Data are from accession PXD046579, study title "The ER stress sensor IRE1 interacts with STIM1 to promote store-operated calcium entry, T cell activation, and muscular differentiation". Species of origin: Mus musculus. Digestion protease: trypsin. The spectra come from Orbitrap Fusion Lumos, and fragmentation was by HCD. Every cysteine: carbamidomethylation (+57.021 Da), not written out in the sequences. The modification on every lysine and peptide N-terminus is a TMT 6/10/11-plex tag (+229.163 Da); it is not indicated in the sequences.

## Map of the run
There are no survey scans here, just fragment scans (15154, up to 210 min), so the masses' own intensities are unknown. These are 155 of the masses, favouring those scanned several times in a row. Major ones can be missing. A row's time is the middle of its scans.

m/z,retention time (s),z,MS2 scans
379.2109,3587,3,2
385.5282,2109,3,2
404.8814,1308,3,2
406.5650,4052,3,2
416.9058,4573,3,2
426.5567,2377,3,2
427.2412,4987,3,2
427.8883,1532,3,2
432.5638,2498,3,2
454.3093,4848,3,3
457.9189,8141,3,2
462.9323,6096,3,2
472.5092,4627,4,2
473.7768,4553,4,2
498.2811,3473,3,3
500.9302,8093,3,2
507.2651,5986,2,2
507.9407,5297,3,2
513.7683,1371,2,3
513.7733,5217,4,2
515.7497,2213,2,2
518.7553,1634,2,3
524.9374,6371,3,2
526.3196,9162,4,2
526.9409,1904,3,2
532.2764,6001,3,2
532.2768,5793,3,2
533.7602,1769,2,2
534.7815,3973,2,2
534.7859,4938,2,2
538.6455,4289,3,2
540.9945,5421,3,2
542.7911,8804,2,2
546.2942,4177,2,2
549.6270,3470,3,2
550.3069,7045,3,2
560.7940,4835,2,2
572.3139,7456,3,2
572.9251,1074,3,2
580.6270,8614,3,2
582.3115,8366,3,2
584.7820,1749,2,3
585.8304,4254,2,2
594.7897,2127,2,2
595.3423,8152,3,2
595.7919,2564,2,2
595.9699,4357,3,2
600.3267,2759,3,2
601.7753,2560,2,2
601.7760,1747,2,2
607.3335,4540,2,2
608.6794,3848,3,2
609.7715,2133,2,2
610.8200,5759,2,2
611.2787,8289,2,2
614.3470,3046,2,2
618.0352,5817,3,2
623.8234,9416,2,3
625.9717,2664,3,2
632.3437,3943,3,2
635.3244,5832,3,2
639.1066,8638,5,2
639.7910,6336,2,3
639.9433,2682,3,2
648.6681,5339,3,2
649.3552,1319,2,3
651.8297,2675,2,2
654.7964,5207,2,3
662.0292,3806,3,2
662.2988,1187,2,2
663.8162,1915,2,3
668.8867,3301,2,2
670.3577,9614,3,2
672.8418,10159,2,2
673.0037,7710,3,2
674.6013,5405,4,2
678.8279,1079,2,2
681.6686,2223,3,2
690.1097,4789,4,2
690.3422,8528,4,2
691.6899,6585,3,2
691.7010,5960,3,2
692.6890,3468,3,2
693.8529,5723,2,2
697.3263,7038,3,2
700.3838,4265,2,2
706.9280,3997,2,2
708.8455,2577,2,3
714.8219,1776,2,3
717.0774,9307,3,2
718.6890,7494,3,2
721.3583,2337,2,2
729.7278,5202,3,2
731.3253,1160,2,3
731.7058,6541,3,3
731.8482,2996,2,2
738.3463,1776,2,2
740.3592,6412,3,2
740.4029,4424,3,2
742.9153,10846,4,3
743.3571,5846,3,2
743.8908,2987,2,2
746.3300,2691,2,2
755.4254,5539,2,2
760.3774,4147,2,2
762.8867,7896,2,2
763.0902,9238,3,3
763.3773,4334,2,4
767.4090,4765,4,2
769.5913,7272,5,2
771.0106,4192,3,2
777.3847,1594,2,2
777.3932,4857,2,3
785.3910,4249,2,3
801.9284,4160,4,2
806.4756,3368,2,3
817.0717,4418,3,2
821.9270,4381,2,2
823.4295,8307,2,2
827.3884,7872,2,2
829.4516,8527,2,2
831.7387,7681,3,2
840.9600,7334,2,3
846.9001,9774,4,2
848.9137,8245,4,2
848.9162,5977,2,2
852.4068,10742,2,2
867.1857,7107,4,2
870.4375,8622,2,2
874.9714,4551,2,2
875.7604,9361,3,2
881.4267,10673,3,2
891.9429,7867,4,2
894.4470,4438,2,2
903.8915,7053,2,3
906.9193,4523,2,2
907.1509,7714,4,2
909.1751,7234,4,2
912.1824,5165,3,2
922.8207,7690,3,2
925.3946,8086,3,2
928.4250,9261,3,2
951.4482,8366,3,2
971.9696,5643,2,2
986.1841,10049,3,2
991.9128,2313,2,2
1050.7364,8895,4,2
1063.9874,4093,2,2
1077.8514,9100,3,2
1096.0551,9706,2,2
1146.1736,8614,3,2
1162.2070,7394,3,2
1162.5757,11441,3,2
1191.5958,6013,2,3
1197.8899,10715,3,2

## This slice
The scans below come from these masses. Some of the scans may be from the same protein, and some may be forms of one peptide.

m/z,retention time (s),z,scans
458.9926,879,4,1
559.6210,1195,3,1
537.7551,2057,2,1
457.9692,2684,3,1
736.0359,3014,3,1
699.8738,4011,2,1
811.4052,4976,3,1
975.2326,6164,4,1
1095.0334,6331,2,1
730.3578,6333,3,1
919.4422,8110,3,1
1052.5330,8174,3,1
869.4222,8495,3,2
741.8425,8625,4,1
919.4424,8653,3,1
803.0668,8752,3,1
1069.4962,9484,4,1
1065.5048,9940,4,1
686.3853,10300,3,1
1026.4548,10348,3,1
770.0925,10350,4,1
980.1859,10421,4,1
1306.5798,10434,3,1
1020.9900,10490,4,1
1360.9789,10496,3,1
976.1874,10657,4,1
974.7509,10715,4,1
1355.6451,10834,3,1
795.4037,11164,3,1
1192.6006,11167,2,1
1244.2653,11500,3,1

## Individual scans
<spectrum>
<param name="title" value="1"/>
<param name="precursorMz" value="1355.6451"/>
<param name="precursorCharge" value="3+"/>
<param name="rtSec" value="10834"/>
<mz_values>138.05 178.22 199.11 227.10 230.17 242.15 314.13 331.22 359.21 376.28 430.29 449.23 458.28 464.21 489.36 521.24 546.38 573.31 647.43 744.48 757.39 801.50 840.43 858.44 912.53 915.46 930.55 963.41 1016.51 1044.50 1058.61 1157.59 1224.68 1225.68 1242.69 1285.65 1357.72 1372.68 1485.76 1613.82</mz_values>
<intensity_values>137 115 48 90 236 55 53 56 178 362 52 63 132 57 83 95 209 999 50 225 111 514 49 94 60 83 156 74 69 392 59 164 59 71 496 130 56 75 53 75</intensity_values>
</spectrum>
Assigned peaks:
- y1, 376.28
- y2, 489.36
- y3, 546.38
- y4, 647.43
- y5, 744.48
- y6, 801.50
- y7, 930.55
- y8, 1058.61
- y10, 1242.69
- y11, 1357.72
- b1, 359.21
- b2, 458.28
- b3, 573.31
- b5, 757.39
- b6, 858.44
- b7, 915.46
- b8, 1044.50
- b9, 1157.59
- b10, 1285.65
- b11, 1372.68
- b12, 1485.76
- b13, 1613.82
- y7-H2O, 912.53
- y10-H2O, 1224.68
- b6-H2O, 840.43
- a1, 331.22
- a2, 430.29
- a8, 1016.51
- internal PT, 199.11
- internal PE, 227.10
- internal LQ, 242.15
- internal PES, 314.13
- tag ion, 230.17
- y10-H2O 13C, 1225.68
What it could be:
- EVDPSTGELQSLQMPESEGPS[Phospho]SLDPSQEGPTGLK, probability 35%
- EVDPSTGELQSLQMPES[Phospho]EGPSSLDPSQEGPTGLK, probability 35%
- EVDPSTGELQSLQMPESEGPSS[Phospho]LDPSQEGPTGLK, probability 30%
The doubt is over which residue is modified.

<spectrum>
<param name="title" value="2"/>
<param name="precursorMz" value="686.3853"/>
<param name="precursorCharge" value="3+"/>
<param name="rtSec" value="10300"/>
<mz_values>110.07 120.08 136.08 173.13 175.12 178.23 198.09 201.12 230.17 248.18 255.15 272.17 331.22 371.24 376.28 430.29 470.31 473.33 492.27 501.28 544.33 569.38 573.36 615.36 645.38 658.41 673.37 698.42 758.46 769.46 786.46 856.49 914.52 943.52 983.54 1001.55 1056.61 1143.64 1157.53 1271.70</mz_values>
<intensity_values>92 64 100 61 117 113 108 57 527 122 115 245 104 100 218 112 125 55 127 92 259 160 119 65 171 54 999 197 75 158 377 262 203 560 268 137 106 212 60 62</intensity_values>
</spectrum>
Assigned peaks:
- y1, 175.12
- y2, 272.17
- y3, 371.24
- y4, 470.31
- y5, 569.38
- y6, 698.42
- y7, 769.46
- y8, 856.49
- y9, 943.52
- y10, 1056.61
- y11, 1143.64
- y12, 1271.70
- b1, 331.22
- b2, 430.29
- b3, 544.33
- b4, 673.37
- b5, 786.46
- b6, 914.52
- b7, 1001.55
- y2-NH3, 255.15
- b7-H2O, 983.54
- a4, 645.38
- a5, 758.46
- internal SL-CO, 173.13
- internal SL, 201.12
- tag ion, 230.17
What it could be:
- TVNELQSLSSAEVVVPR, probability 99%

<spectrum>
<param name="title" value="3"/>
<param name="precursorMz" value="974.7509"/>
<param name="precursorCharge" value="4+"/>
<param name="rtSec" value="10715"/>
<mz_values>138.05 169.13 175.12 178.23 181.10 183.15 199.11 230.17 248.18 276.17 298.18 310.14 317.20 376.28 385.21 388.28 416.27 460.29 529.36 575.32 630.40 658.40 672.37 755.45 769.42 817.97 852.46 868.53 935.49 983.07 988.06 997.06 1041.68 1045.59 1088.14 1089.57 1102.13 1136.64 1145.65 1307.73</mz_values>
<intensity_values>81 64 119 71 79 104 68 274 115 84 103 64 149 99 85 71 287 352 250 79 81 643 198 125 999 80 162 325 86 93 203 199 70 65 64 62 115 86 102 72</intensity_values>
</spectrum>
Assigned peaks:
- y1, 175.12
- y2, 276.17
- y4, 460.29
- y5, 575.32
- y6, 672.37
- y7, 769.42
- y7 2+, 385.21
- b1, 317.20
- b2, 416.27
- b3, 529.36
- b4, 658.40
- b5, 755.45
- b6, 868.53
- b13 2+, 817.97
- b17 2+, 997.06
- b18 2+, 1045.59
- b19 2+, 1102.13
- b20 2+, 1145.65
- y8-H3PO4, 852.46
- b17-H2O 2+, 988.06
- b20-H2O 2+, 1136.64
- a2, 388.28
- a4, 630.40
- internal TP-H2O, 181.10
- internal TP, 199.11
- internal PVT, 298.18
- internal PPD, 310.14
- tag ion, 230.17
What it could be:
- SVIEPLPVTPTRDVATSPISPTENNTT[Phospho]PPDALTR, probability 85%
- SVIEPLPVTPTRDVATSPIS[Phospho]PTENNTTPPDALTR, probability 5%
The doubt is over which residue is modified.

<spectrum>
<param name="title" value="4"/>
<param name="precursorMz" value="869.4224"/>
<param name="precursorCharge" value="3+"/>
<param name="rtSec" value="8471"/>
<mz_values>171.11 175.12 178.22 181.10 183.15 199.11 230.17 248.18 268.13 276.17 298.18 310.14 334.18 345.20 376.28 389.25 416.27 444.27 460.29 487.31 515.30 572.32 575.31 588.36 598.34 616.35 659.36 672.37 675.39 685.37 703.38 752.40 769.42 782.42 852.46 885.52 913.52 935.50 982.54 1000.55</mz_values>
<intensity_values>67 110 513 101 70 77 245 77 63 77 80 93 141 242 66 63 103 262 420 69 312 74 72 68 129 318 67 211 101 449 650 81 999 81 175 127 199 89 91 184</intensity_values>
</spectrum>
Against scan 3, this peptide measures about 1289.73 Da lighter. The peaks in common include that scan's y1, y2, y4, y5, y6 and y7.
Assigned peaks:
- y1, 175.12
- y2, 276.17
- y3, 389.25
- y4, 460.29
- y5, 575.31
- y6, 672.37
- y7, 769.42
- b1, 345.20
- b2, 444.27
- b3, 515.30
- b4, 616.35
- b5, 703.38
- b7, 913.52
- b8, 1000.55
- y7-NH3, 752.40
- y8-H3PO4, 852.46
- b4-H2O, 598.34
- b5-H2O, 685.37
- b6-H2O, 782.42
- b8-H2O, 982.54
- a2, 416.27
- a3, 487.31
- a4, 588.36
- a5, 675.39
- a7, 885.52
- internal VA, 171.11
- internal PT-H2O, 181.10
- internal PT, 199.11
- internal SPI, 298.18
- internal PPD, 310.14
- tag ion, 230.17
What it could be:
- DVATSPISPTENNTT[Phospho]PPDALTR, probability 95%

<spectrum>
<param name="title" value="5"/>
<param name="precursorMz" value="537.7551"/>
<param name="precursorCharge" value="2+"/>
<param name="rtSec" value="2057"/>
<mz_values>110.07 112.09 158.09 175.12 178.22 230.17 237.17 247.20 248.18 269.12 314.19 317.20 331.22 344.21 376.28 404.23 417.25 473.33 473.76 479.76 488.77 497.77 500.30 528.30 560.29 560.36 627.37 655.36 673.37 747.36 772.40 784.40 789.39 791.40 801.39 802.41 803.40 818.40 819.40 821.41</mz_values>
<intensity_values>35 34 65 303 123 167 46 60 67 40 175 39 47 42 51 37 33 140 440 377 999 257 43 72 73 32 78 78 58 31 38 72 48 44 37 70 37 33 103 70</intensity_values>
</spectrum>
Assigned peaks:
- y1, 175.12
- y3, 417.25
- b1, 317.20
- b2, 404.23
- y1-NH3, 158.09
- b4-H3PO4, 560.29
- b5-H3PO4, 673.37
- b6-H3PO4, 802.41
- precursor-H3PO4 2+, 488.77
- imm. R-NH3, 112.09
- tag ion, 230.17
What it could be:
- SSSS[Phospho]LER, probability 60%
- SSS[Phospho]SLER, probability 35%
The doubt is over which residue is modified.

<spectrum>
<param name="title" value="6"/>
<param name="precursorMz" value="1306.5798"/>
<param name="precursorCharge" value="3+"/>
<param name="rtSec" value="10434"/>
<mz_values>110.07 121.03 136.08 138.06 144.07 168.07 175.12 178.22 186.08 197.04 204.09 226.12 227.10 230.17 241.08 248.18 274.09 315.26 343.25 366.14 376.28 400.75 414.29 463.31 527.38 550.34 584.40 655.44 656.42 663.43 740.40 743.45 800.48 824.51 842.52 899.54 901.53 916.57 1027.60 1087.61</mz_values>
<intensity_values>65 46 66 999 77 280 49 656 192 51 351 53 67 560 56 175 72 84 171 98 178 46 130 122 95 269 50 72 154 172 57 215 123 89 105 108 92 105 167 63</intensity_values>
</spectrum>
Assigned peaks:
- y1, 376.28
- y2, 463.31
- y3, 550.34
- y4, 663.43
- y5, 800.48
- y5 2+, 400.75
- y6, 901.53
- y7, 1087.61
- b1, 343.25
- b2, 414.29
- b3, 527.38
- b4, 656.42
- b5, 743.45
- b6, 842.52
- b7, 899.54
- b8, 1027.60
- b6-H2O, 824.51
- a1, 315.26
- imm. H, 110.07
- tag ion, 230.17
What it could be:
- IALESVGQPEEQM[Oxidation]ESGNCS[Phospho]GGDDDWTHLSSK, probability 50%
- IALESVGQPEEQM[Oxidation]ES[Phospho]GNCSGGDDDWTHLSSK, probability 45%
The doubt is over which residue is modified.

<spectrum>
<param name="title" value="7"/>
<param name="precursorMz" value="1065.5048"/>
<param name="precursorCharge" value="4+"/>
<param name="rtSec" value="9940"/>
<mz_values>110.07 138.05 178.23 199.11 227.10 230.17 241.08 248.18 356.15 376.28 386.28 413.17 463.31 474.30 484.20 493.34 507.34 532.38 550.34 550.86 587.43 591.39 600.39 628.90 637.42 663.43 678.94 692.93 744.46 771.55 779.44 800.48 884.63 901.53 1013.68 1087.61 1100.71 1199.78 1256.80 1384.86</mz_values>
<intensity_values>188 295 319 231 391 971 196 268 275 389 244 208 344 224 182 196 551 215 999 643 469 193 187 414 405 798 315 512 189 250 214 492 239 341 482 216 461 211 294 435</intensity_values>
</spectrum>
Assigned peaks:
- y1, 376.28
- y2, 463.31
- y3, 550.34
- y4, 663.43
- y5, 800.48
- y6, 901.53
- y7, 1087.61
- b1, 587.43
- b3, 771.55
- b3 2+, 386.28
- b4, 884.63
- b5, 1013.68
- b5 2+, 507.34
- b6, 1100.71
- b6 2+, 550.86
- b7, 1199.78
- b7 2+, 600.39
- b8, 1256.80
- b8 2+, 628.90
- b9, 1384.86
- b9 2+, 692.93
- b7-H2O 2+, 591.39
- internal PE-CO, 199.11
- internal PE, 227.10
- internal PEE, 356.15
- internal QPEE, 484.20
- imm. H, 110.07
- tag ion, 230.17
What it could be:
- KIALESVGQPEEQMES[Phospho]GNCSGGDDDWTHLSSK, probability 50%
- KIALESVGQPEEQMESGNCS[Phospho]GGDDDWTHLSSK, probability 40%
The doubt is over which residue is modified.

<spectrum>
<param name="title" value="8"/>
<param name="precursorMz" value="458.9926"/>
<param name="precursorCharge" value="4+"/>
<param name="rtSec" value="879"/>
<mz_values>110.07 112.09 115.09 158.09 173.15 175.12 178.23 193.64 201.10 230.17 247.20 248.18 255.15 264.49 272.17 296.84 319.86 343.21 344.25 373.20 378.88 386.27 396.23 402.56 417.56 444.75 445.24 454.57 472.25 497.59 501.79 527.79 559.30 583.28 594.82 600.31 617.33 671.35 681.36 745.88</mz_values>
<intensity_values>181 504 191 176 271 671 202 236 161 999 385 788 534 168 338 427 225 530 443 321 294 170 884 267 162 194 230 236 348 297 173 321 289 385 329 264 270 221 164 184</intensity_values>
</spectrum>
Assigned peaks:
- y1, 175.12
- y2, 272.17
- y3, 343.21
- y4, 472.25
- y5, 600.31
- y6, 671.35
- b1, 386.27
- b1 2+, 193.64
- b6 2+, 501.79
- b8 2+, 617.33
- b9 2+, 681.36
- b9 3+, 454.57
- b10 2+, 745.88
- b10 3+, 497.59
- y1-NH3, 158.09
- y2-NH3, 255.15
- y5-NH3, 583.28
- b4-NH3 2+, 396.23
- b5-NH3 2+, 444.75
- imm. H, 110.07
- imm. R-NH3, 112.09
- tag ion, 230.17
What it could be:
- REHRPPCAQEAPR, probability 99%

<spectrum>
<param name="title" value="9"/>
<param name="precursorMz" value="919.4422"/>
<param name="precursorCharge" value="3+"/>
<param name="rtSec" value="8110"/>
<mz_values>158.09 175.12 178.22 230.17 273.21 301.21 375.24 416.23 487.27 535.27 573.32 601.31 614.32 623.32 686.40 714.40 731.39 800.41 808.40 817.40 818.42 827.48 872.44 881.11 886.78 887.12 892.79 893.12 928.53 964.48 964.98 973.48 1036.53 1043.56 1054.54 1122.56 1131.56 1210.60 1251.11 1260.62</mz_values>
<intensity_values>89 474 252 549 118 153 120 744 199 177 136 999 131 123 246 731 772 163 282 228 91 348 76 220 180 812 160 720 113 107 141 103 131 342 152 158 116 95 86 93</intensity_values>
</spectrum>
Assigned peaks:
- y1, 175.12
- y3, 375.24
- y4, 535.27
- y6, 731.39
- y7, 818.42
- b1, 301.21
- b2, 416.23
- b3, 487.27
- b4, 601.31
- b5, 714.40
- b6, 827.48
- b7, 928.53
- b8, 1043.56
- y1-NH3, 158.09
- y7-H2O, 800.41
- y9-NH3, 1054.54
- y11-H3PO4 2+, 614.32
- y15-H3PO4 2+, 808.40
- b17-H3PO4 2+, 964.48
- a1, 273.21
- a4, 573.32
- a5, 686.40
- precursor-H3PO4 3+, 886.78
- tag ion, 230.17
- b17-H3PO4 2+ 13C, 964.98
What it could be:
- ADANLLTDTGTESS[Phospho]PRSPVCSLR, probability 65%
- ADANLLTDTGTES[Phospho]SPRSPVCSLR, probability 15%
- ADANLLTDT[Phospho]GTESSPRSPVCSLR, probability 10%
- ADANLLTDTGT[Phospho]ESSPRSPVCSLR, probability 5%
The doubt is over which residue is modified.

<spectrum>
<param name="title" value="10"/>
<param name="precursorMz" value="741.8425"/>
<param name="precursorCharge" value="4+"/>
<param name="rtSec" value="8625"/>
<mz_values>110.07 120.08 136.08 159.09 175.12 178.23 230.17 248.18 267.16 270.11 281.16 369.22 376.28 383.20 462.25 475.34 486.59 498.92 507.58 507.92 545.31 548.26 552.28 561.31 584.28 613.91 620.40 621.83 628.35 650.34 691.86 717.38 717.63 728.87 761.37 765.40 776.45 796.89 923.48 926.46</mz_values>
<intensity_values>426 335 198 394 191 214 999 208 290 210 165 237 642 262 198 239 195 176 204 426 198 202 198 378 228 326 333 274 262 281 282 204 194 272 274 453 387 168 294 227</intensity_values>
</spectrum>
Assigned peaks:
- y1, 175.12
- y3, 369.22
- b3, 561.31
- b3 2+, 281.16
- b5, 765.40
- b5 2+, 383.20
- y11-H3PO4 2+, 621.83
- y12-H3PO4 2+, 650.34
- imm. H, 110.07
- imm. F, 120.08
- imm. W, 159.09
- tag ion, 230.17
What it could be:
- HGHFGWPGWEM[Oxidation]GPPGNWS[Phospho]PRPPR, probability 90%

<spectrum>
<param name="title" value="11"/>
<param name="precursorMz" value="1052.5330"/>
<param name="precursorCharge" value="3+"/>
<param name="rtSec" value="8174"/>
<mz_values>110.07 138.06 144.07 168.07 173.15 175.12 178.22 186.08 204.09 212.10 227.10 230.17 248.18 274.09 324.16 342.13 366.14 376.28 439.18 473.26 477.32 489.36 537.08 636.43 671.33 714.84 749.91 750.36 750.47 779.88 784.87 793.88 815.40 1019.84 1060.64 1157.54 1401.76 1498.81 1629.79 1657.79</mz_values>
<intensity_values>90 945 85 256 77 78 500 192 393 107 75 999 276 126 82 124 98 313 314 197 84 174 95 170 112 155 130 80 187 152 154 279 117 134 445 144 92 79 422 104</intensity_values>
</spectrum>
Assigned peaks:
- y1, 376.28
- y2, 489.36
- y3, 636.43
- y4, 750.47
- y7, 1060.64
- y10, 1401.76
- y11, 1498.81
- y11 2+, 749.91
- b3, 473.26
- b11 2+, 671.33
- b12 2+, 714.84
- b13 2+, 750.36
- b14 2+, 793.88
- b15, 1657.79
- b14-H2O 2+, 784.87
- a15, 1629.79
- internal PPE, 324.16
- internal PED, 342.13
- internal PPED, 439.18
- tag ion, 230.17
What it could be:
- AGDGRPCPTAESASAPPEDPNVNFLK, probability 90%

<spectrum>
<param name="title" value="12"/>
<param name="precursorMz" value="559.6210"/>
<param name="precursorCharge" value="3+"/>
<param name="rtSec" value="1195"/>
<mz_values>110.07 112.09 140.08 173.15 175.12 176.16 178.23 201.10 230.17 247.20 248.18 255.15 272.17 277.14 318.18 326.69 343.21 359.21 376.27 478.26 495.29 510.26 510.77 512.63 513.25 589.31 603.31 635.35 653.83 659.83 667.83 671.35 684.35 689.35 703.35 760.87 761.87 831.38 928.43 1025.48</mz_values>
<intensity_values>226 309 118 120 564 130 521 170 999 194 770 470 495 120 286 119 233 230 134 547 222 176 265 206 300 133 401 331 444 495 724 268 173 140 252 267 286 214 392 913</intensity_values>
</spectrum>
Compared with scan 8, this peptide measures about 156.10 Da lighter. Recurring here: that scan's y1, y2, y3 and y6. Shifted by that mass, divided by the ion's charge: that scan's b9 2+ to 603.31 (b8 2+ here), b10 2+ to 667.83 (b9 2+ here).
Assigned peaks:
- y1, 175.12
- y2, 272.17
- y3, 343.21
- y6, 671.35
- y7, 831.38
- y8, 928.43
- y9, 1025.48
- y9 2+, 513.25
- y11 2+, 659.83
- b1, 359.21
- b3 2+, 326.69
- b8 2+, 603.31
- b9 2+, 667.83
- b10 2+, 703.35
- y2-NH3, 255.15
- b2-H2O, 478.26
- b3-NH3, 635.35
- b3-NH3 2+, 318.18
- imm. H, 110.07
- imm. R-NH3, 112.09
- tag ion, 230.17
What it could be:
- EHRPPCAQEAPR, probability 99%

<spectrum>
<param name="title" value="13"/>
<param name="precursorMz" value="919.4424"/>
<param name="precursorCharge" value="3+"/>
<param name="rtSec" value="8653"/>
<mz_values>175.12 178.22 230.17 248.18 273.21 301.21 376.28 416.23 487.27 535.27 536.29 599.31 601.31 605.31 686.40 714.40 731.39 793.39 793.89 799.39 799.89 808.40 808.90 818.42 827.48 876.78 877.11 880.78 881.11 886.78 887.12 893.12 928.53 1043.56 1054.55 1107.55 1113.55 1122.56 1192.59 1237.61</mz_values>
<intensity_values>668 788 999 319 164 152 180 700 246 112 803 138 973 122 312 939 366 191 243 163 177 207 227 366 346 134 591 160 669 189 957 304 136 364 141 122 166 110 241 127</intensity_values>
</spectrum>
Assigned peaks:
- y1, 175.12
- y4, 535.27
- y6, 731.39
- y7, 818.42
- y9 2+, 536.29
- b1, 301.21
- b2, 416.23
- b3, 487.27
- b4, 601.31
- b5, 714.40
- b6, 827.48
- b7, 928.53
- b8, 1043.56
- y9-NH3, 1054.55
- y15-H3PO4 2+, 808.40
- a1, 273.21
- a5, 686.40
- precursor-H3PO4 3+, 886.78
- tag ion, 230.17
- y15-H3PO4 2+ 13C, 808.90
What it could be:
- ADANLLTDTGTESS[Phospho]PRSPVCSLR, probability 90%

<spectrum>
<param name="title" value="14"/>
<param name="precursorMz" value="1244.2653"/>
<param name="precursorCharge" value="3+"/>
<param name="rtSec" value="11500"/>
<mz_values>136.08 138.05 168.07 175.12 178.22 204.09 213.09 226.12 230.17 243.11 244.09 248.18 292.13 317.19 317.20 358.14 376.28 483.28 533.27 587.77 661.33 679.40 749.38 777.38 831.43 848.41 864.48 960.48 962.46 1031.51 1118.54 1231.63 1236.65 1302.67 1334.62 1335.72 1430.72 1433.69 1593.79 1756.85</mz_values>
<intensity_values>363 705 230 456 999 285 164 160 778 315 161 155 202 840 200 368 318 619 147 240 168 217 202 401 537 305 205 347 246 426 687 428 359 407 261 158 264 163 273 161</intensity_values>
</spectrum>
Assigned peaks:
- y1, 175.12
- y3, 317.19
- y5, 533.27
- y6, 661.33
- y8, 831.43
- y9, 960.48
- y10, 1031.51
- y11, 1118.54
- y12, 1231.63
- y13, 1302.67
- y14, 1430.72
- y15, 1593.79
- y16, 1756.85
- b1, 317.20
- b5, 777.38
- b6, 848.41
- b7, 962.46
- b11, 1334.62
- b12, 1433.69
- b3-H3PO4, 483.28
- b5-H3PO4, 679.40
- b7-H3PO4, 864.48
- b11-H3PO4, 1236.65
- b12-H3PO4, 1335.72
- a5, 749.38
- internal NQ, 243.11
- internal QD, 244.09
- internal YQ, 292.13
- internal NQD, 358.14
- imm. Y, 136.08
- tag ion, 230.17
What it could be:
- SPS[Phospho]PVANTEAAVNQDIAYYQALSAEGLQTDAAR, probability 98%

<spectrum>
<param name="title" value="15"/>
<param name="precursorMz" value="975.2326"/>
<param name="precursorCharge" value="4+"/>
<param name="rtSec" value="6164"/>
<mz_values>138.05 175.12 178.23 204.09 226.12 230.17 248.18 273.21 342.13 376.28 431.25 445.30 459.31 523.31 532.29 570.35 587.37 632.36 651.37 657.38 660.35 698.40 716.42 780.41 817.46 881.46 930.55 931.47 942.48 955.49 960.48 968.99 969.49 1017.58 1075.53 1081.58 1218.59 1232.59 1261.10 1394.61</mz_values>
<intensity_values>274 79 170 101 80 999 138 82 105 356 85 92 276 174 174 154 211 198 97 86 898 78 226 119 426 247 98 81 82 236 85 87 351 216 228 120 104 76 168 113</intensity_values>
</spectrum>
Assigned peaks:
- y1, 376.28
- y2, 523.31
- y3, 651.37
- y4, 780.41
- y5, 881.46
- y7, 1081.58
- b2, 431.25
- b3, 532.29
- b4, 660.35
- b7, 931.47
- b11, 1394.61
- b14 2+, 969.49
- b16 2+, 1075.53
- b20 2+, 1232.59
- b21 2+, 1261.10
- y2-CH4SO, 459.31
- y3-CH4SO, 587.37
- y4-CH4SO, 716.42
- y5-CH4SO, 817.46
- y6-CH4SO, 930.55
- y7-CH4SO, 1017.58
- b14-H2O 2+, 960.48
- a4, 632.36
- internal QP, 226.12
- internal SK, 445.30
- internal KPD, 570.35
- internal SKPD, 657.38
- tag ion, 230.17
What it could be:
- SNTQPSSCSSEVSKPDGAGEGPAQSLTEQM[Oxidation]K, probability 99%

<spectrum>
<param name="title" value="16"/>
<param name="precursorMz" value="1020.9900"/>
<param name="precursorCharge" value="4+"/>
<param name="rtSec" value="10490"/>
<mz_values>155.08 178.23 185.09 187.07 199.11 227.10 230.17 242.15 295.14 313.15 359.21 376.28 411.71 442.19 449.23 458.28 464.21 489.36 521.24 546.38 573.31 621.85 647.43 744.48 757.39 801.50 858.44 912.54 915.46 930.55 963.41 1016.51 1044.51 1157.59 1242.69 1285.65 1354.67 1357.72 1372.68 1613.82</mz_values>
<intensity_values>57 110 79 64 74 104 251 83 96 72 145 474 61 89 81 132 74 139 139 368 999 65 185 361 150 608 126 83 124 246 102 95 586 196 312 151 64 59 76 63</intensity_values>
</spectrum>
Assigned peaks:
- y1, 376.28
- y2, 489.36
- y3, 546.38
- y4, 647.43
- y5, 744.48
- y6, 801.50
- y7, 930.55
- y10, 1242.69
- y10 2+, 621.85
- y11, 1357.72
- b1, 359.21
- b2, 458.28
- b3, 573.31
- b5, 757.39
- b6, 858.44
- b7, 915.46
- b8, 1044.51
- b9, 1157.59
- b10, 1285.65
- b11, 1372.68
- b13, 1613.82
- y7-H2O, 912.54
- b11-H2O, 1354.67
- a8, 1016.51
- internal GP, 155.08
- internal PS, 185.09
- internal GE, 187.07
- internal PT, 199.11
- internal PE, 227.10
- internal LQ, 242.15
- internal PSQ-H2O, 295.14
- internal PSQ, 313.15
- internal PSQE, 442.19
- tag ion, 230.17
What it could be:
- EVDPSTGELQSLQM[Oxidation]PES[Phospho]EGPSSLDPSQEGPTGLK, probability 35%
- EVDPSTGELQSLQM[Oxidation]PESEGPS[Phospho]SLDPSQEGPTGLK, probability 35%
- EVDPSTGELQSLQM[Oxidation]PESEGPSS[Phospho]LDPSQEGPTGLK, probability 30%
The doubt is over which residue is modified.

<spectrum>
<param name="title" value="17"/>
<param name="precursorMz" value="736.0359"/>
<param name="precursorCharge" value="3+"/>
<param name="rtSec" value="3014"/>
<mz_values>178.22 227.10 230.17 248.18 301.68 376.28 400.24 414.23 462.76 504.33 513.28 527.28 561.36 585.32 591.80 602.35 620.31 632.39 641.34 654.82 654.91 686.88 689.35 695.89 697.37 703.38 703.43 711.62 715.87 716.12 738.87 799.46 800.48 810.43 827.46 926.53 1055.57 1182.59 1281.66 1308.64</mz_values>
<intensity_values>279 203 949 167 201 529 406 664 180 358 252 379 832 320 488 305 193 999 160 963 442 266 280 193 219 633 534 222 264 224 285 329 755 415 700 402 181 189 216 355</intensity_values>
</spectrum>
Assigned peaks:
- y1, 376.28
- y2, 504.33
- y3, 561.36
- y4, 632.39
- y5, 703.43
- y6, 800.48
- b3, 602.35
- b3 2+, 301.68
- b5, 827.46
- b5 2+, 414.23
- b6 2+, 462.76
- b7 2+, 527.28
- b8, 1182.59
- b8 2+, 591.80
- b9 2+, 620.31
- y8-H3PO4, 926.53
- y9-H3PO4, 1055.57
- y11-H3PO4, 1281.66
- y11-H3PO4 2+, 641.34
- b3-NH3, 585.32
- b5-NH3, 810.43
- b10-H3PO4, 1308.64
- b10-H3PO4 2+, 654.82
- b12-H3PO4 2+, 738.87
- a5, 799.46
- precursor-H3PO4 3+, 703.38
- internal EP, 227.10
- tag ion, 230.17
What it could be:
- RSEPQPEEGS[Phospho]PAAGQK, probability 99%

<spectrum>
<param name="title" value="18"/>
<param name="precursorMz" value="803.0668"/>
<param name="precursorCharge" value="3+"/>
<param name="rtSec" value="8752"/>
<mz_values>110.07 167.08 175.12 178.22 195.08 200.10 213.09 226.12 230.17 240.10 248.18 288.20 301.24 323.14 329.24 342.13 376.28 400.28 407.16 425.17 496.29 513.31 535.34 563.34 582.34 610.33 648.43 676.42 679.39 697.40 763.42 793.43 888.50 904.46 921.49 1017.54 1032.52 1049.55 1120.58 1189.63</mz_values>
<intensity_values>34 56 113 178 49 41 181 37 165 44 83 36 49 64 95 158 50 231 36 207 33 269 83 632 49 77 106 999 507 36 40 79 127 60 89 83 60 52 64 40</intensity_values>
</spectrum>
Assigned peaks:
- y1, 175.12
- y2, 288.20
- y4, 513.31
- b1, 329.24
- b2, 400.28
- b3, 563.34
- b4, 676.42
- b6, 888.50
- b7, 1017.54
- b9, 1189.63
- y4-NH3, 496.29
- y5-H3PO4, 582.34
- y6-H3PO4, 679.39
- y7-H3PO4, 793.43
- y8-H3PO4, 921.49
- y9-H3PO4, 1049.55
- y10-H3PO4, 1120.58
- a1, 301.24
- a3, 535.34
- a4, 648.43
- internal AQ, 200.10
- internal PD, 213.09
- internal PQ, 226.12
- internal PDE, 342.13
- tag ion, 230.17
What it could be:
- VAYIPDETAAQQNPS[Phospho]PQLR, probability 99%

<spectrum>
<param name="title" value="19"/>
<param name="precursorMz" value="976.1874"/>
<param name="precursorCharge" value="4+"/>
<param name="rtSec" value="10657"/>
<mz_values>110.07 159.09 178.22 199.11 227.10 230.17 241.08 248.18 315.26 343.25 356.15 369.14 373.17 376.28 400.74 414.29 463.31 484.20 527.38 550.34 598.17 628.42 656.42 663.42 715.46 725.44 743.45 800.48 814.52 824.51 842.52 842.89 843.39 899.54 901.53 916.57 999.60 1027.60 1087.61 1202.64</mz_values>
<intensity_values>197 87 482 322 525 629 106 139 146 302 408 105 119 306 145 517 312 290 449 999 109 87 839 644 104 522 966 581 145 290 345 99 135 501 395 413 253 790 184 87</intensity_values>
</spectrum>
Assigned peaks:
- y1, 376.28
- y2, 463.31
- y3, 550.34
- y4, 663.42
- y5, 800.48
- y5 2+, 400.74
- y6, 901.53
- y7, 1087.61
- y8, 1202.64
- b1, 343.25
- b2, 414.29
- b3, 527.38
- b4, 656.42
- b5, 743.45
- b6, 842.52
- b7, 899.54
- b8, 1027.60
- b5-H2O, 725.44
- b6-H2O, 824.51
- a1, 315.26
- a4, 628.42
- a5, 715.46
- a6, 814.52
- a8, 999.60
- internal PE-CO, 199.11
- internal PE, 227.10
- internal PEE, 356.15
- internal ESVG, 373.17
- internal QPEE, 484.20
- imm. H, 110.07
- imm. W, 159.09
- tag ion, 230.17
What it could be:
- IALESVGQPEEQMESGNCS[Phospho]GGDDDWTHLSSK, probability 50%
- IALESVGQPEEQMES[Phospho]GNCSGGDDDWTHLSSK, probability 50%
The doubt is over which residue is modified.

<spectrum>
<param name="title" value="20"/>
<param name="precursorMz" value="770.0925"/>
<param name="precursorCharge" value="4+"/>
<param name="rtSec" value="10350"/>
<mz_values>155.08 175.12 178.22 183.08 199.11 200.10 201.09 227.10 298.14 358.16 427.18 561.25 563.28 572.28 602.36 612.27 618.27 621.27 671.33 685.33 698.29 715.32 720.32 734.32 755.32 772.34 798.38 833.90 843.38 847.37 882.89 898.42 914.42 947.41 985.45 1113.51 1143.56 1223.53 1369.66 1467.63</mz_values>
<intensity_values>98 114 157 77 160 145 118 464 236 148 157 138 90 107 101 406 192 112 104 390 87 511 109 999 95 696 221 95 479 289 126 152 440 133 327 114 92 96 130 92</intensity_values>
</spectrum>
Assigned peaks:
- y1, 175.12
- y4, 561.25
- y5, 618.27
- y6, 715.32
- y6 2+, 358.16
- y7, 772.34
- y8, 843.38
- y9, 914.42
- y10, 985.45
- y11, 1113.51
- b7 2+, 621.27
- b9, 1467.63
- b9 2+, 734.32
- b11 2+, 847.37
- b12 2+, 882.89
- b13 2+, 947.41
- y6-NH3, 698.29
- y7-NH3, 755.32
- b3-H3PO4, 602.36
- b7-H3PO4, 1143.56
- b7-H2O, 1223.53
- b7-H3PO4 2+, 572.28
- b7-H2O 2+, 612.27
- b9-H3PO4, 1369.66
- b9-H3PO4 2+, 685.33
- b11-H3PO4 2+, 798.38
- b12-H3PO4 2+, 833.90
- b13-H3PO4 2+, 898.42
- internal GP, 155.08
- internal EA-H2O, 183.08
- internal PE-CO, 199.11
- internal AQ, 200.10
- internal EA, 201.09
- internal PE, 227.10
- internal PEA, 298.14
- internal EPEA, 427.18
What it could be:
- RFS[Phospho]FCFSPEPEAEAQAAAGPGPCER, probability 60%
- RFSFCFS[Phospho]PEPEAEAQAAAGPGPCER, probability 35%
The doubt is over which residue is modified.

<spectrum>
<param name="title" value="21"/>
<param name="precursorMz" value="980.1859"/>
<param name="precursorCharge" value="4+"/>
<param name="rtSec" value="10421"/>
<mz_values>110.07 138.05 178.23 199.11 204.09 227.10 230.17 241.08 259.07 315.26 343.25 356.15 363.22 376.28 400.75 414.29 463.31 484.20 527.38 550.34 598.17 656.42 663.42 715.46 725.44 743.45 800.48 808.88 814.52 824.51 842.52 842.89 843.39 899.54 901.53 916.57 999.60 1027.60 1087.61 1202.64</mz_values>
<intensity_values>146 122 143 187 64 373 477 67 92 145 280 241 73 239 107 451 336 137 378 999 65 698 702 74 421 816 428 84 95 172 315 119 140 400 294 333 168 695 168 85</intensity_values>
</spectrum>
Assigned peaks:
- y1, 376.28
- y2, 463.31
- y3, 550.34
- y4, 663.42
- y5, 800.48
- y5 2+, 400.75
- y6, 901.53
- y7, 1087.61
- y8, 1202.64
- b1, 343.25
- b2, 414.29
- b3, 527.38
- b4, 656.42
- b5, 743.45
- b6, 842.52
- b7, 899.54
- b8, 1027.60
- b5-H2O, 725.44
- b6-H2O, 824.51
- a1, 315.26
- a5, 715.46
- a6, 814.52
- a8, 999.60
- internal PE-CO, 199.11
- internal PE, 227.10
- internal PEE, 356.15
- internal QPEE, 484.20
- imm. H, 110.07
- tag ion, 230.17
What it could be:
- IALESVGQPEEQM[Oxidation]ESGNCS[Phospho]GGDDDWTHLSSK, probability 50%
- IALESVGQPEEQM[Oxidation]ES[Phospho]GNCSGGDDDWTHLSSK, probability 50%
The doubt is over which residue is modified.

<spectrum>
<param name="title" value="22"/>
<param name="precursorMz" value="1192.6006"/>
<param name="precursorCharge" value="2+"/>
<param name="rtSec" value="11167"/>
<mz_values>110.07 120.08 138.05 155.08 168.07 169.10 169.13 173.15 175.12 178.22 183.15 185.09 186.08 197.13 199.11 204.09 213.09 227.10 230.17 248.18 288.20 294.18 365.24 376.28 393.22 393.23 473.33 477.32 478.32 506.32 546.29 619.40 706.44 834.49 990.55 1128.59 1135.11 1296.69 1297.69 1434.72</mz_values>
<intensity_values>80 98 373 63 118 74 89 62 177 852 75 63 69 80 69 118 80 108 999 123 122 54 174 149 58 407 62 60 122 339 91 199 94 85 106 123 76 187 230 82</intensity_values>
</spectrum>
Assigned peaks:
- y1, 175.12
- y2, 288.20
- y4, 546.29
- y10, 1128.59
- y12, 1296.69
- b1, 393.23
- b2, 506.32
- b3, 619.40
- b4, 706.44
- b5, 834.49
- b7-H3PO4, 990.55
- a1, 365.24
- a2, 478.32
- tag ion, 230.17
- y12 13C, 1297.69
What it could be:
- YLLSQSS[Phospho]PAPLTAAEEELR, probability 75%
- YLLSQS[Phospho]SPAPLTAAEEELR, probability 20%
The doubt is over which residue is modified.

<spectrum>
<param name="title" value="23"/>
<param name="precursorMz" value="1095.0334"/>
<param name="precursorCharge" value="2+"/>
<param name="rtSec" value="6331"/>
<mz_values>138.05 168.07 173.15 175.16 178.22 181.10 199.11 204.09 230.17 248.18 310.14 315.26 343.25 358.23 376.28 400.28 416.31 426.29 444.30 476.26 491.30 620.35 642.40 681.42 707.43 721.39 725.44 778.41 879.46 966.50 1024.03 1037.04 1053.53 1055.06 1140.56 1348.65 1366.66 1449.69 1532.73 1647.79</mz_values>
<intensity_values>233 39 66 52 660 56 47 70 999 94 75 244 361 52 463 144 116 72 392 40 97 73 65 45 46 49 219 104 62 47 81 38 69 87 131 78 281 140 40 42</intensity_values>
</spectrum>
Assigned peaks:
- y1, 376.28
- y2, 491.30
- y3, 620.35
- y4, 721.39
- y5, 778.41
- y6, 879.46
- y7, 966.50
- y8, 1053.53
- y9, 1140.56
- y11, 1366.66
- b1, 343.25
- b2, 444.30
- b4, 642.40
- y11-H2O, 1348.65
- y12-H3PO4, 1449.69
- y14-H3PO4, 1647.79
- b2-H2O, 426.29
- b5-H3PO4, 725.44
- a1, 315.26
- a2, 416.31
- internal TP-H2O, 181.10
- internal TP, 199.11
- tag ion, 230.17
What it could be:
- LTPTT[Phospho]PESSSTGTEDK, probability 99%

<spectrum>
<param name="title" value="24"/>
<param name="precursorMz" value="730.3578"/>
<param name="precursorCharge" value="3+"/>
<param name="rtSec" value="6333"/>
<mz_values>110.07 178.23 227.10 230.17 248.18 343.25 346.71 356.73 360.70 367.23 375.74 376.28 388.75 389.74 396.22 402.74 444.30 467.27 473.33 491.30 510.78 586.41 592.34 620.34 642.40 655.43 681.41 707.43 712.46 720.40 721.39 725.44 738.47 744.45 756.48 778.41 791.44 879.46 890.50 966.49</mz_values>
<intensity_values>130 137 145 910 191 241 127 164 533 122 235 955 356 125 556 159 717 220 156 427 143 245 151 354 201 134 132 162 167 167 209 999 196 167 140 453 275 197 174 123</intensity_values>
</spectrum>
Same neutral mass as scan 23, at another charge and at about the same time. Shared peaks include that scan's b4, y1, y2, y3, y4, y5, y6 and y7.
Assigned peaks:
- y1, 376.28
- y2, 491.30
- y3, 620.34
- y4, 721.39
- y5, 778.41
- y6, 879.46
- y7, 966.49
- b1, 343.25
- b2, 444.30
- b4, 642.40
- b5-H3PO4, 725.44
- internal PE, 227.10
- tag ion, 230.17
What it could be:
- LTPTT[Phospho]PESSSTGTEDK, probability 90%

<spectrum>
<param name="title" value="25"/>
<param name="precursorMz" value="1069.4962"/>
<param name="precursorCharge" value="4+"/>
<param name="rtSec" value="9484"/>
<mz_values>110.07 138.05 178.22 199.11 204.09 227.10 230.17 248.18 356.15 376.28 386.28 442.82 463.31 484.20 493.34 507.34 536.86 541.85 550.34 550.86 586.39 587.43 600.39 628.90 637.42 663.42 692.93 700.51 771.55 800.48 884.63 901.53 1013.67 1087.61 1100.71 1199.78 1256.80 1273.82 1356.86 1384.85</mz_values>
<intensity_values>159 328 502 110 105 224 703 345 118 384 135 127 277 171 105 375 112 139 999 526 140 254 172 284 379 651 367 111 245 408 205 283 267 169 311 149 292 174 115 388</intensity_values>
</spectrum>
Assigned peaks:
- y1, 376.28
- y2, 463.31
- y3, 550.34
- y4, 663.42
- y5, 800.48
- y6, 901.53
- y7, 1087.61
- b1, 587.43
- b2, 700.51
- b3, 771.55
- b3 2+, 386.28
- b4, 884.63
- b4 2+, 442.82
- b5, 1013.67
- b5 2+, 507.34
- b6, 1100.71
- b6 2+, 550.86
- b7, 1199.78
- b7 2+, 600.39
- b8, 1256.80
- b8 2+, 628.90
- b9, 1384.85
- b9 2+, 692.93
- b6-H2O 2+, 541.85
- a9, 1356.86
- internal PE-CO, 199.11
- internal PE, 227.10
- internal PEE, 356.15
- internal QPEE, 484.20
- imm. H, 110.07
- tag ion, 230.17
What it could be:
- KIALESVGQPEEQM[Oxidation]ES[Phospho]GNCSGGDDDWTHLSSK, probability 50%
- KIALESVGQPEEQM[Oxidation]ESGNCS[Phospho]GGDDDWTHLSSK, probability 45%
The doubt is over which residue is modified.

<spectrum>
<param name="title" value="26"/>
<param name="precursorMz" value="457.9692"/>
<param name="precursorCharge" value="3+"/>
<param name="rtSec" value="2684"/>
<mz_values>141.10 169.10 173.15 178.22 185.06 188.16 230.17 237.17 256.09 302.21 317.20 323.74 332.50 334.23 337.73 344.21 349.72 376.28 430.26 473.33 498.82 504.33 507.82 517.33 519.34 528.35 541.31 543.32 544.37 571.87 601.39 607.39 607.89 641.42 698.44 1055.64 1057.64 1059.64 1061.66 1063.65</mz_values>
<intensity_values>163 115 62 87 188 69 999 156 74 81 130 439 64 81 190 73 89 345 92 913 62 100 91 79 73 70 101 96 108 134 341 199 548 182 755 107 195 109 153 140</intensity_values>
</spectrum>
Assigned peaks:
- y1, 376.28
- y2, 473.33
- y2 2+, 237.17
- y6 2+, 528.35
- b1, 317.20
- b6 2+, 498.82
- tag ion, 230.17
What it could be:
- SAPGKPK, probability 80%

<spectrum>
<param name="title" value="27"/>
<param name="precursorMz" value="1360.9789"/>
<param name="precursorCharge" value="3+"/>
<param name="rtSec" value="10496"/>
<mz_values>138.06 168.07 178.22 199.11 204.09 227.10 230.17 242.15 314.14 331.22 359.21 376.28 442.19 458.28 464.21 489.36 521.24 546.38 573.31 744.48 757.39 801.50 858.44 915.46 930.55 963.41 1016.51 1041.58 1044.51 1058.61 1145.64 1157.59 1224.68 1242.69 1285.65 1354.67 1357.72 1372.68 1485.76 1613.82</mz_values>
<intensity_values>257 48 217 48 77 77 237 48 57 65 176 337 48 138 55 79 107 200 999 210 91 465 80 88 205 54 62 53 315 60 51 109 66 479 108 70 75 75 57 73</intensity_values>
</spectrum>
Assigned peaks:
- y1, 376.28
- y2, 489.36
- y3, 546.38
- y5, 744.48
- y6, 801.50
- y7, 930.55
- y8, 1058.61
- y9, 1145.64
- y10, 1242.69
- y11, 1357.72
- b1, 359.21
- b2, 458.28
- b3, 573.31
- b5, 757.39
- b6, 858.44
- b7, 915.46
- b8, 1044.51
- b9, 1157.59
- b10, 1285.65
- b11, 1372.68
- b12, 1485.76
- b13, 1613.82
- y8-NH3, 1041.58
- y10-H2O, 1224.68
- b11-H2O, 1354.67
- a1, 331.22
- a8, 1016.51
- internal PT, 199.11
- internal PE, 227.10
- internal LQ, 242.15
- internal PES, 314.14
- internal PSQE, 442.19
- tag ion, 230.17
What it could be:
- EVDPSTGELQSLQM[Oxidation]PESEGPS[Phospho]SLDPSQEGPTGLK, probability 35%
- EVDPSTGELQSLQM[Oxidation]PES[Phospho]EGPSSLDPSQEGPTGLK, probability 35%
- EVDPSTGELQSLQM[Oxidation]PESEGPSS[Phospho]LDPSQEGPTGLK, probability 30%
The doubt is over which residue is modified.

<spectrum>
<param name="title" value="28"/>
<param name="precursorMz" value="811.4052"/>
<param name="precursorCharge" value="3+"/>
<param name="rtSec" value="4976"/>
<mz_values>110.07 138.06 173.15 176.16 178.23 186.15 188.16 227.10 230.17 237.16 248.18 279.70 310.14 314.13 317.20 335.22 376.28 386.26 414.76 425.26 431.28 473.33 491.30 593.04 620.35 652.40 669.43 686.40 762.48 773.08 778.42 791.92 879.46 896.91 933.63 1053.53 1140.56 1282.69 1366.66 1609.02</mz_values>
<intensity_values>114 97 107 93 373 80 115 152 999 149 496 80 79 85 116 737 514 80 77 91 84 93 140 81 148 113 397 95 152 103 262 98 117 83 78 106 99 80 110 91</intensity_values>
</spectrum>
Relative to scan 23, this peptide measures about 243.14 Da heavier. Shared peaks include scan 23's y1, y2, y3, y5, y6, y8, y9 and y11.
Assigned peaks:
- y1, 376.28
- y2, 491.30
- y3, 620.35
- y5, 778.42
- y6, 879.46
- y8, 1053.53
- y9, 1140.56
- y11, 1366.66
- b1, 317.20
- b2 2+, 237.16
- b4-H3PO4, 669.43
- b4-H3PO4 2+, 335.22
- internal PE, 227.10
- internal PES, 314.13
- tag ion, 230.17
What it could be:
- SRLT[Phospho]PTTPESSSTGTEDK, probability 98%

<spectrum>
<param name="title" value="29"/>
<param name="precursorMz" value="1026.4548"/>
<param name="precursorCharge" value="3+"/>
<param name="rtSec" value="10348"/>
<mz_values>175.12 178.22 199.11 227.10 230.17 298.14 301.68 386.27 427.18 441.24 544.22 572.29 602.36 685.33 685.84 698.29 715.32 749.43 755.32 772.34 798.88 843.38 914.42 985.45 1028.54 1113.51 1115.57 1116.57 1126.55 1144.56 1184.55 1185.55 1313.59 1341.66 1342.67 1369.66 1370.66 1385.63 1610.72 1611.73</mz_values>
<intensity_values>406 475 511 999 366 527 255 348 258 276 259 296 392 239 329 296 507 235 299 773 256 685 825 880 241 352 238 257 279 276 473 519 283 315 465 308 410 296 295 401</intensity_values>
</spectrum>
Assigned peaks:
- y1, 175.12
- y6, 715.32
- y7, 772.34
- y8, 843.38
- y9, 914.42
- y10, 985.45
- y11, 1113.51
- y12, 1184.55
- y13, 1313.59
- y16, 1610.72
- b1, 386.27
- y4-NH3, 544.22
- y6-NH3, 698.29
- y7-NH3, 755.32
- b3-H3PO4, 602.36
- b3-H3PO4 2+, 301.68
- b4-H3PO4, 749.43
- b7-H3PO4 2+, 572.29
- b9-H3PO4, 1369.66
- b9-H3PO4 2+, 685.33
- internal PE-CO, 199.11
- internal PE, 227.10
- internal PEA, 298.14
- internal EPEA, 427.18
- tag ion, 230.17
- b9-H3PO4 2+ 13C, 685.84
- y12 13C, 1185.55
- b9-H3PO4 13C, 1370.66
- y16 13C, 1611.73
What it could be:
- RFS[Phospho]FCFSPEPEAEAQAAAGPGPCER, probability 85%
- RFSFCFS[Phospho]PEPEAEAQAAAGPGPCER, probability 10%
The doubt is over which residue is modified.

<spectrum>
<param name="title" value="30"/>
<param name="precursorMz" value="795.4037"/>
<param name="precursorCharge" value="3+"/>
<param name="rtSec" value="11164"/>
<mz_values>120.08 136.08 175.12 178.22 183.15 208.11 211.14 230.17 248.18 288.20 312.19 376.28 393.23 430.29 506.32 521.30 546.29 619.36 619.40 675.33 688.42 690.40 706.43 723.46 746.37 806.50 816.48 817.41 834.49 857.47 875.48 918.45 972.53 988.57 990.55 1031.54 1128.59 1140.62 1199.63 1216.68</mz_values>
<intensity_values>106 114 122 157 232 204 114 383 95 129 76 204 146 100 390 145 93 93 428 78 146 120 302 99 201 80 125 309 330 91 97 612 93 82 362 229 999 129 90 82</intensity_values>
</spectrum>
Assigned peaks:
- y1, 175.12
- y2, 288.20
- y4, 546.29
- y5, 675.33
- y6, 746.37
- y7, 817.41
- y8, 918.45
- y9, 1031.54
- y10, 1128.59
- y11, 1199.63
- b1, 393.23
- b2, 506.32
- b3, 619.40
- b4, 706.43
- b5, 834.49
- b4-H2O, 688.42
- b5-H2O, 816.48
- b7-H3PO4, 990.55
- a5, 806.50
- internal PL-CO, 183.15
- internal PL, 211.14
- internal PLT, 312.19
- imm. Y, 136.08
- tag ion, 230.17
What it could be:
- YLLSQSS[Phospho]PAPLTAAEEELR, probability 75%
- YLLSQS[Phospho]SPAPLTAAEEELR, probability 25%
The doubt is over which residue is modified.

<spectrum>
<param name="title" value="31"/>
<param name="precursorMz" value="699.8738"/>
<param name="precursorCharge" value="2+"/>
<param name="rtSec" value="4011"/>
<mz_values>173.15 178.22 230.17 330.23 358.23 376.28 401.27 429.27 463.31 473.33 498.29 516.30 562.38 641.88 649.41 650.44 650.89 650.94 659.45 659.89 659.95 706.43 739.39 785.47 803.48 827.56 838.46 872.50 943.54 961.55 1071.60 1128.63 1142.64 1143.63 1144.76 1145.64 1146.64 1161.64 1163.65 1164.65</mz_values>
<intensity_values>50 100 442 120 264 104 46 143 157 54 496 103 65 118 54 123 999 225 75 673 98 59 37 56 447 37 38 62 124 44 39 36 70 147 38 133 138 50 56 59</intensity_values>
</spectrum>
Assigned peaks:
- y1, 376.28
- y2, 463.31
- y3, 562.38
- y4, 649.41
- y5, 706.43
- y6, 803.48
- b1, 358.23
- b2, 429.27
- y6-H2O, 785.47
- y7-H3PO4, 872.50
- y8-H3PO4, 943.54
- b3-H3PO4, 498.29
- b6-H3PO4, 739.39
- b7-H3PO4, 838.46
- a1, 330.23
- a2, 401.27
- precursor-H3PO4 2+, 650.89
- tag ion, 230.17
What it could be:
- QAS[Phospho]PGSVSK, probability 99%

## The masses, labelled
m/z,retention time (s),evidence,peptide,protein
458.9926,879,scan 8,REHRPPCAQEAPR,Sqstm1
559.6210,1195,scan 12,EHRPPCAQEAPR,Sqstm1
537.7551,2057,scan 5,SSSS[Phospho]LER (site uncertain),Dnmt3a (or a close relative)
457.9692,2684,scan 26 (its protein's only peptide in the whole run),SAPGKPK (uncertain),"Rgs2, if the peptide is right (rests on one peptide)"
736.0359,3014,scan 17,RSEPQPEEGS[Phospho]PAAGQK,Dnmt3a
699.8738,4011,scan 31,QAS[Phospho]PGSVSK,Igf2bp3
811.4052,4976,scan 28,SRLT[Phospho]PTTPESSSTGTEDK,Sqstm1
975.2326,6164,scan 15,SNTQPSSCSSEVSKPDGAGEGPAQSLTEQM[Oxidation]K,Sqstm1
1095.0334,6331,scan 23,LTPTT[Phospho]PESSSTGTEDK,Sqstm1
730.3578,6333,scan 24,LTPTT[Phospho]PESSSTGTEDK,Sqstm1
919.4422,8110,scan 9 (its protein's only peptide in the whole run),ADANLLTDTGTESS[Phospho]PRSPVCSLR (site uncertain),Exosc5 (rests on one peptide)
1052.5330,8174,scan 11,AGDGRPCPTAESASAPPEDPNVNFLK,Sqstm1
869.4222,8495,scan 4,DVATSPISPTENNTT[Phospho]PPDALTR,Pak1
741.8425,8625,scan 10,HGHFGWPGWEM[Oxidation]GPPGNWS[Phospho]PRPPR,Sqstm1
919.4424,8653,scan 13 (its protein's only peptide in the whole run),ADANLLTDTGTESS[Phospho]PRSPVCSLR,Exosc5 (rests on one peptide)
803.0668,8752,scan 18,VAYIPDETAAQQNPS[Phospho]PQLR,Igf2bp3
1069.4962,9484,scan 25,KIALESVGQPEEQM[Oxidation]ES[Phospho]GNCSGGDDDWTHLSSK (site uncertain),Sqstm1
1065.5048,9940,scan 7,KIALESVGQPEEQMES[Phospho]GNCSGGDDDWTHLSSK (site uncertain),Sqstm1
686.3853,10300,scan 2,TVNELQSLSSAEVVVPR,Igf2bp3
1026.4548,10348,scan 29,RFS[Phospho]FCFSPEPEAEAQAAAGPGPCER (site uncertain),Sqstm1
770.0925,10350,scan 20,RFS[Phospho]FCFSPEPEAEAQAAAGPGPCER (site uncertain),Sqstm1
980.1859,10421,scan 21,IALESVGQPEEQM[Oxidation]ESGNCS[Phospho]GGDDDWTHLSSK (site uncertain),Sqstm1
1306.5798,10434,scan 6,IALESVGQPEEQM[Oxidation]ESGNCS[Phospho]GGDDDWTHLSSK (site uncertain),Sqstm1
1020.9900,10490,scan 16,EVDPSTGELQSLQM[Oxidation]PES[Phospho]EGPSSLDPSQEGPTGLK (site uncertain),Sqstm1
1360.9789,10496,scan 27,EVDPSTGELQSLQM[Oxidation]PESEGPS[Phospho]SLDPSQEGPTGLK (site uncertain),Sqstm1
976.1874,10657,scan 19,IALESVGQPEEQMESGNCS[Phospho]GGDDDWTHLSSK (site uncertain),Sqstm1
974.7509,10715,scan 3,SVIEPLPVTPTRDVATSPISPTENNTT[Phospho]PPDALTR (site uncertain),Pak1
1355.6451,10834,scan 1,EVDPSTGELQSLQMPESEGPS[Phospho]SLDPSQEGPTGLK (site uncertain),Sqstm1
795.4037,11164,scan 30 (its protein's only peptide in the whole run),YLLSQSS[Phospho]PAPLTAAEEELR (site uncertain),Twf1 (rests on one peptide)
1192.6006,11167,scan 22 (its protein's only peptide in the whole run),YLLSQSS[Phospho]PAPLTAAEEELR (site uncertain),Twf1 (rests on one peptide)
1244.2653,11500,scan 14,SPS[Phospho]PVANTEAAVNQDIAYYQALSAEGLQTDAAR,Syne1

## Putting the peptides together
- Scans 1, 6, 7, 8, 10, 11, 12, 15, 16, 19, 20, 21, 23, 24, 25, 27, 28 and 29: 11 peptides of Sequestosome-1 (Sqstm1, Q64337). These scans cover residues 22-46, 107-119, 190-238 and 266-380 of its 442 residues.
- Scans 2, 18 and 31: 3 peptides of Insulin-like growth factor 2 mRNA-binding protein 3 (Igf2bp3, Q9CPN8). These scans cover residues 151-169, 182-190 and 509-525 of its 579 residues.
- Scans 3 and 4: 2 peptides of Serine/threonine-protein kinase PAK 1 (Pak1, O88643). These scans cover residues 204-237 of its 545 residues.
- Scans 5 and 17: 2 peptides of DNA (cytosine-5)-methyltransferase 3A (Dnmt3a, O88508). These scans cover residues 10-16 and 93-108 of its 908 residues. 1 of the peptides could also come from a close relative.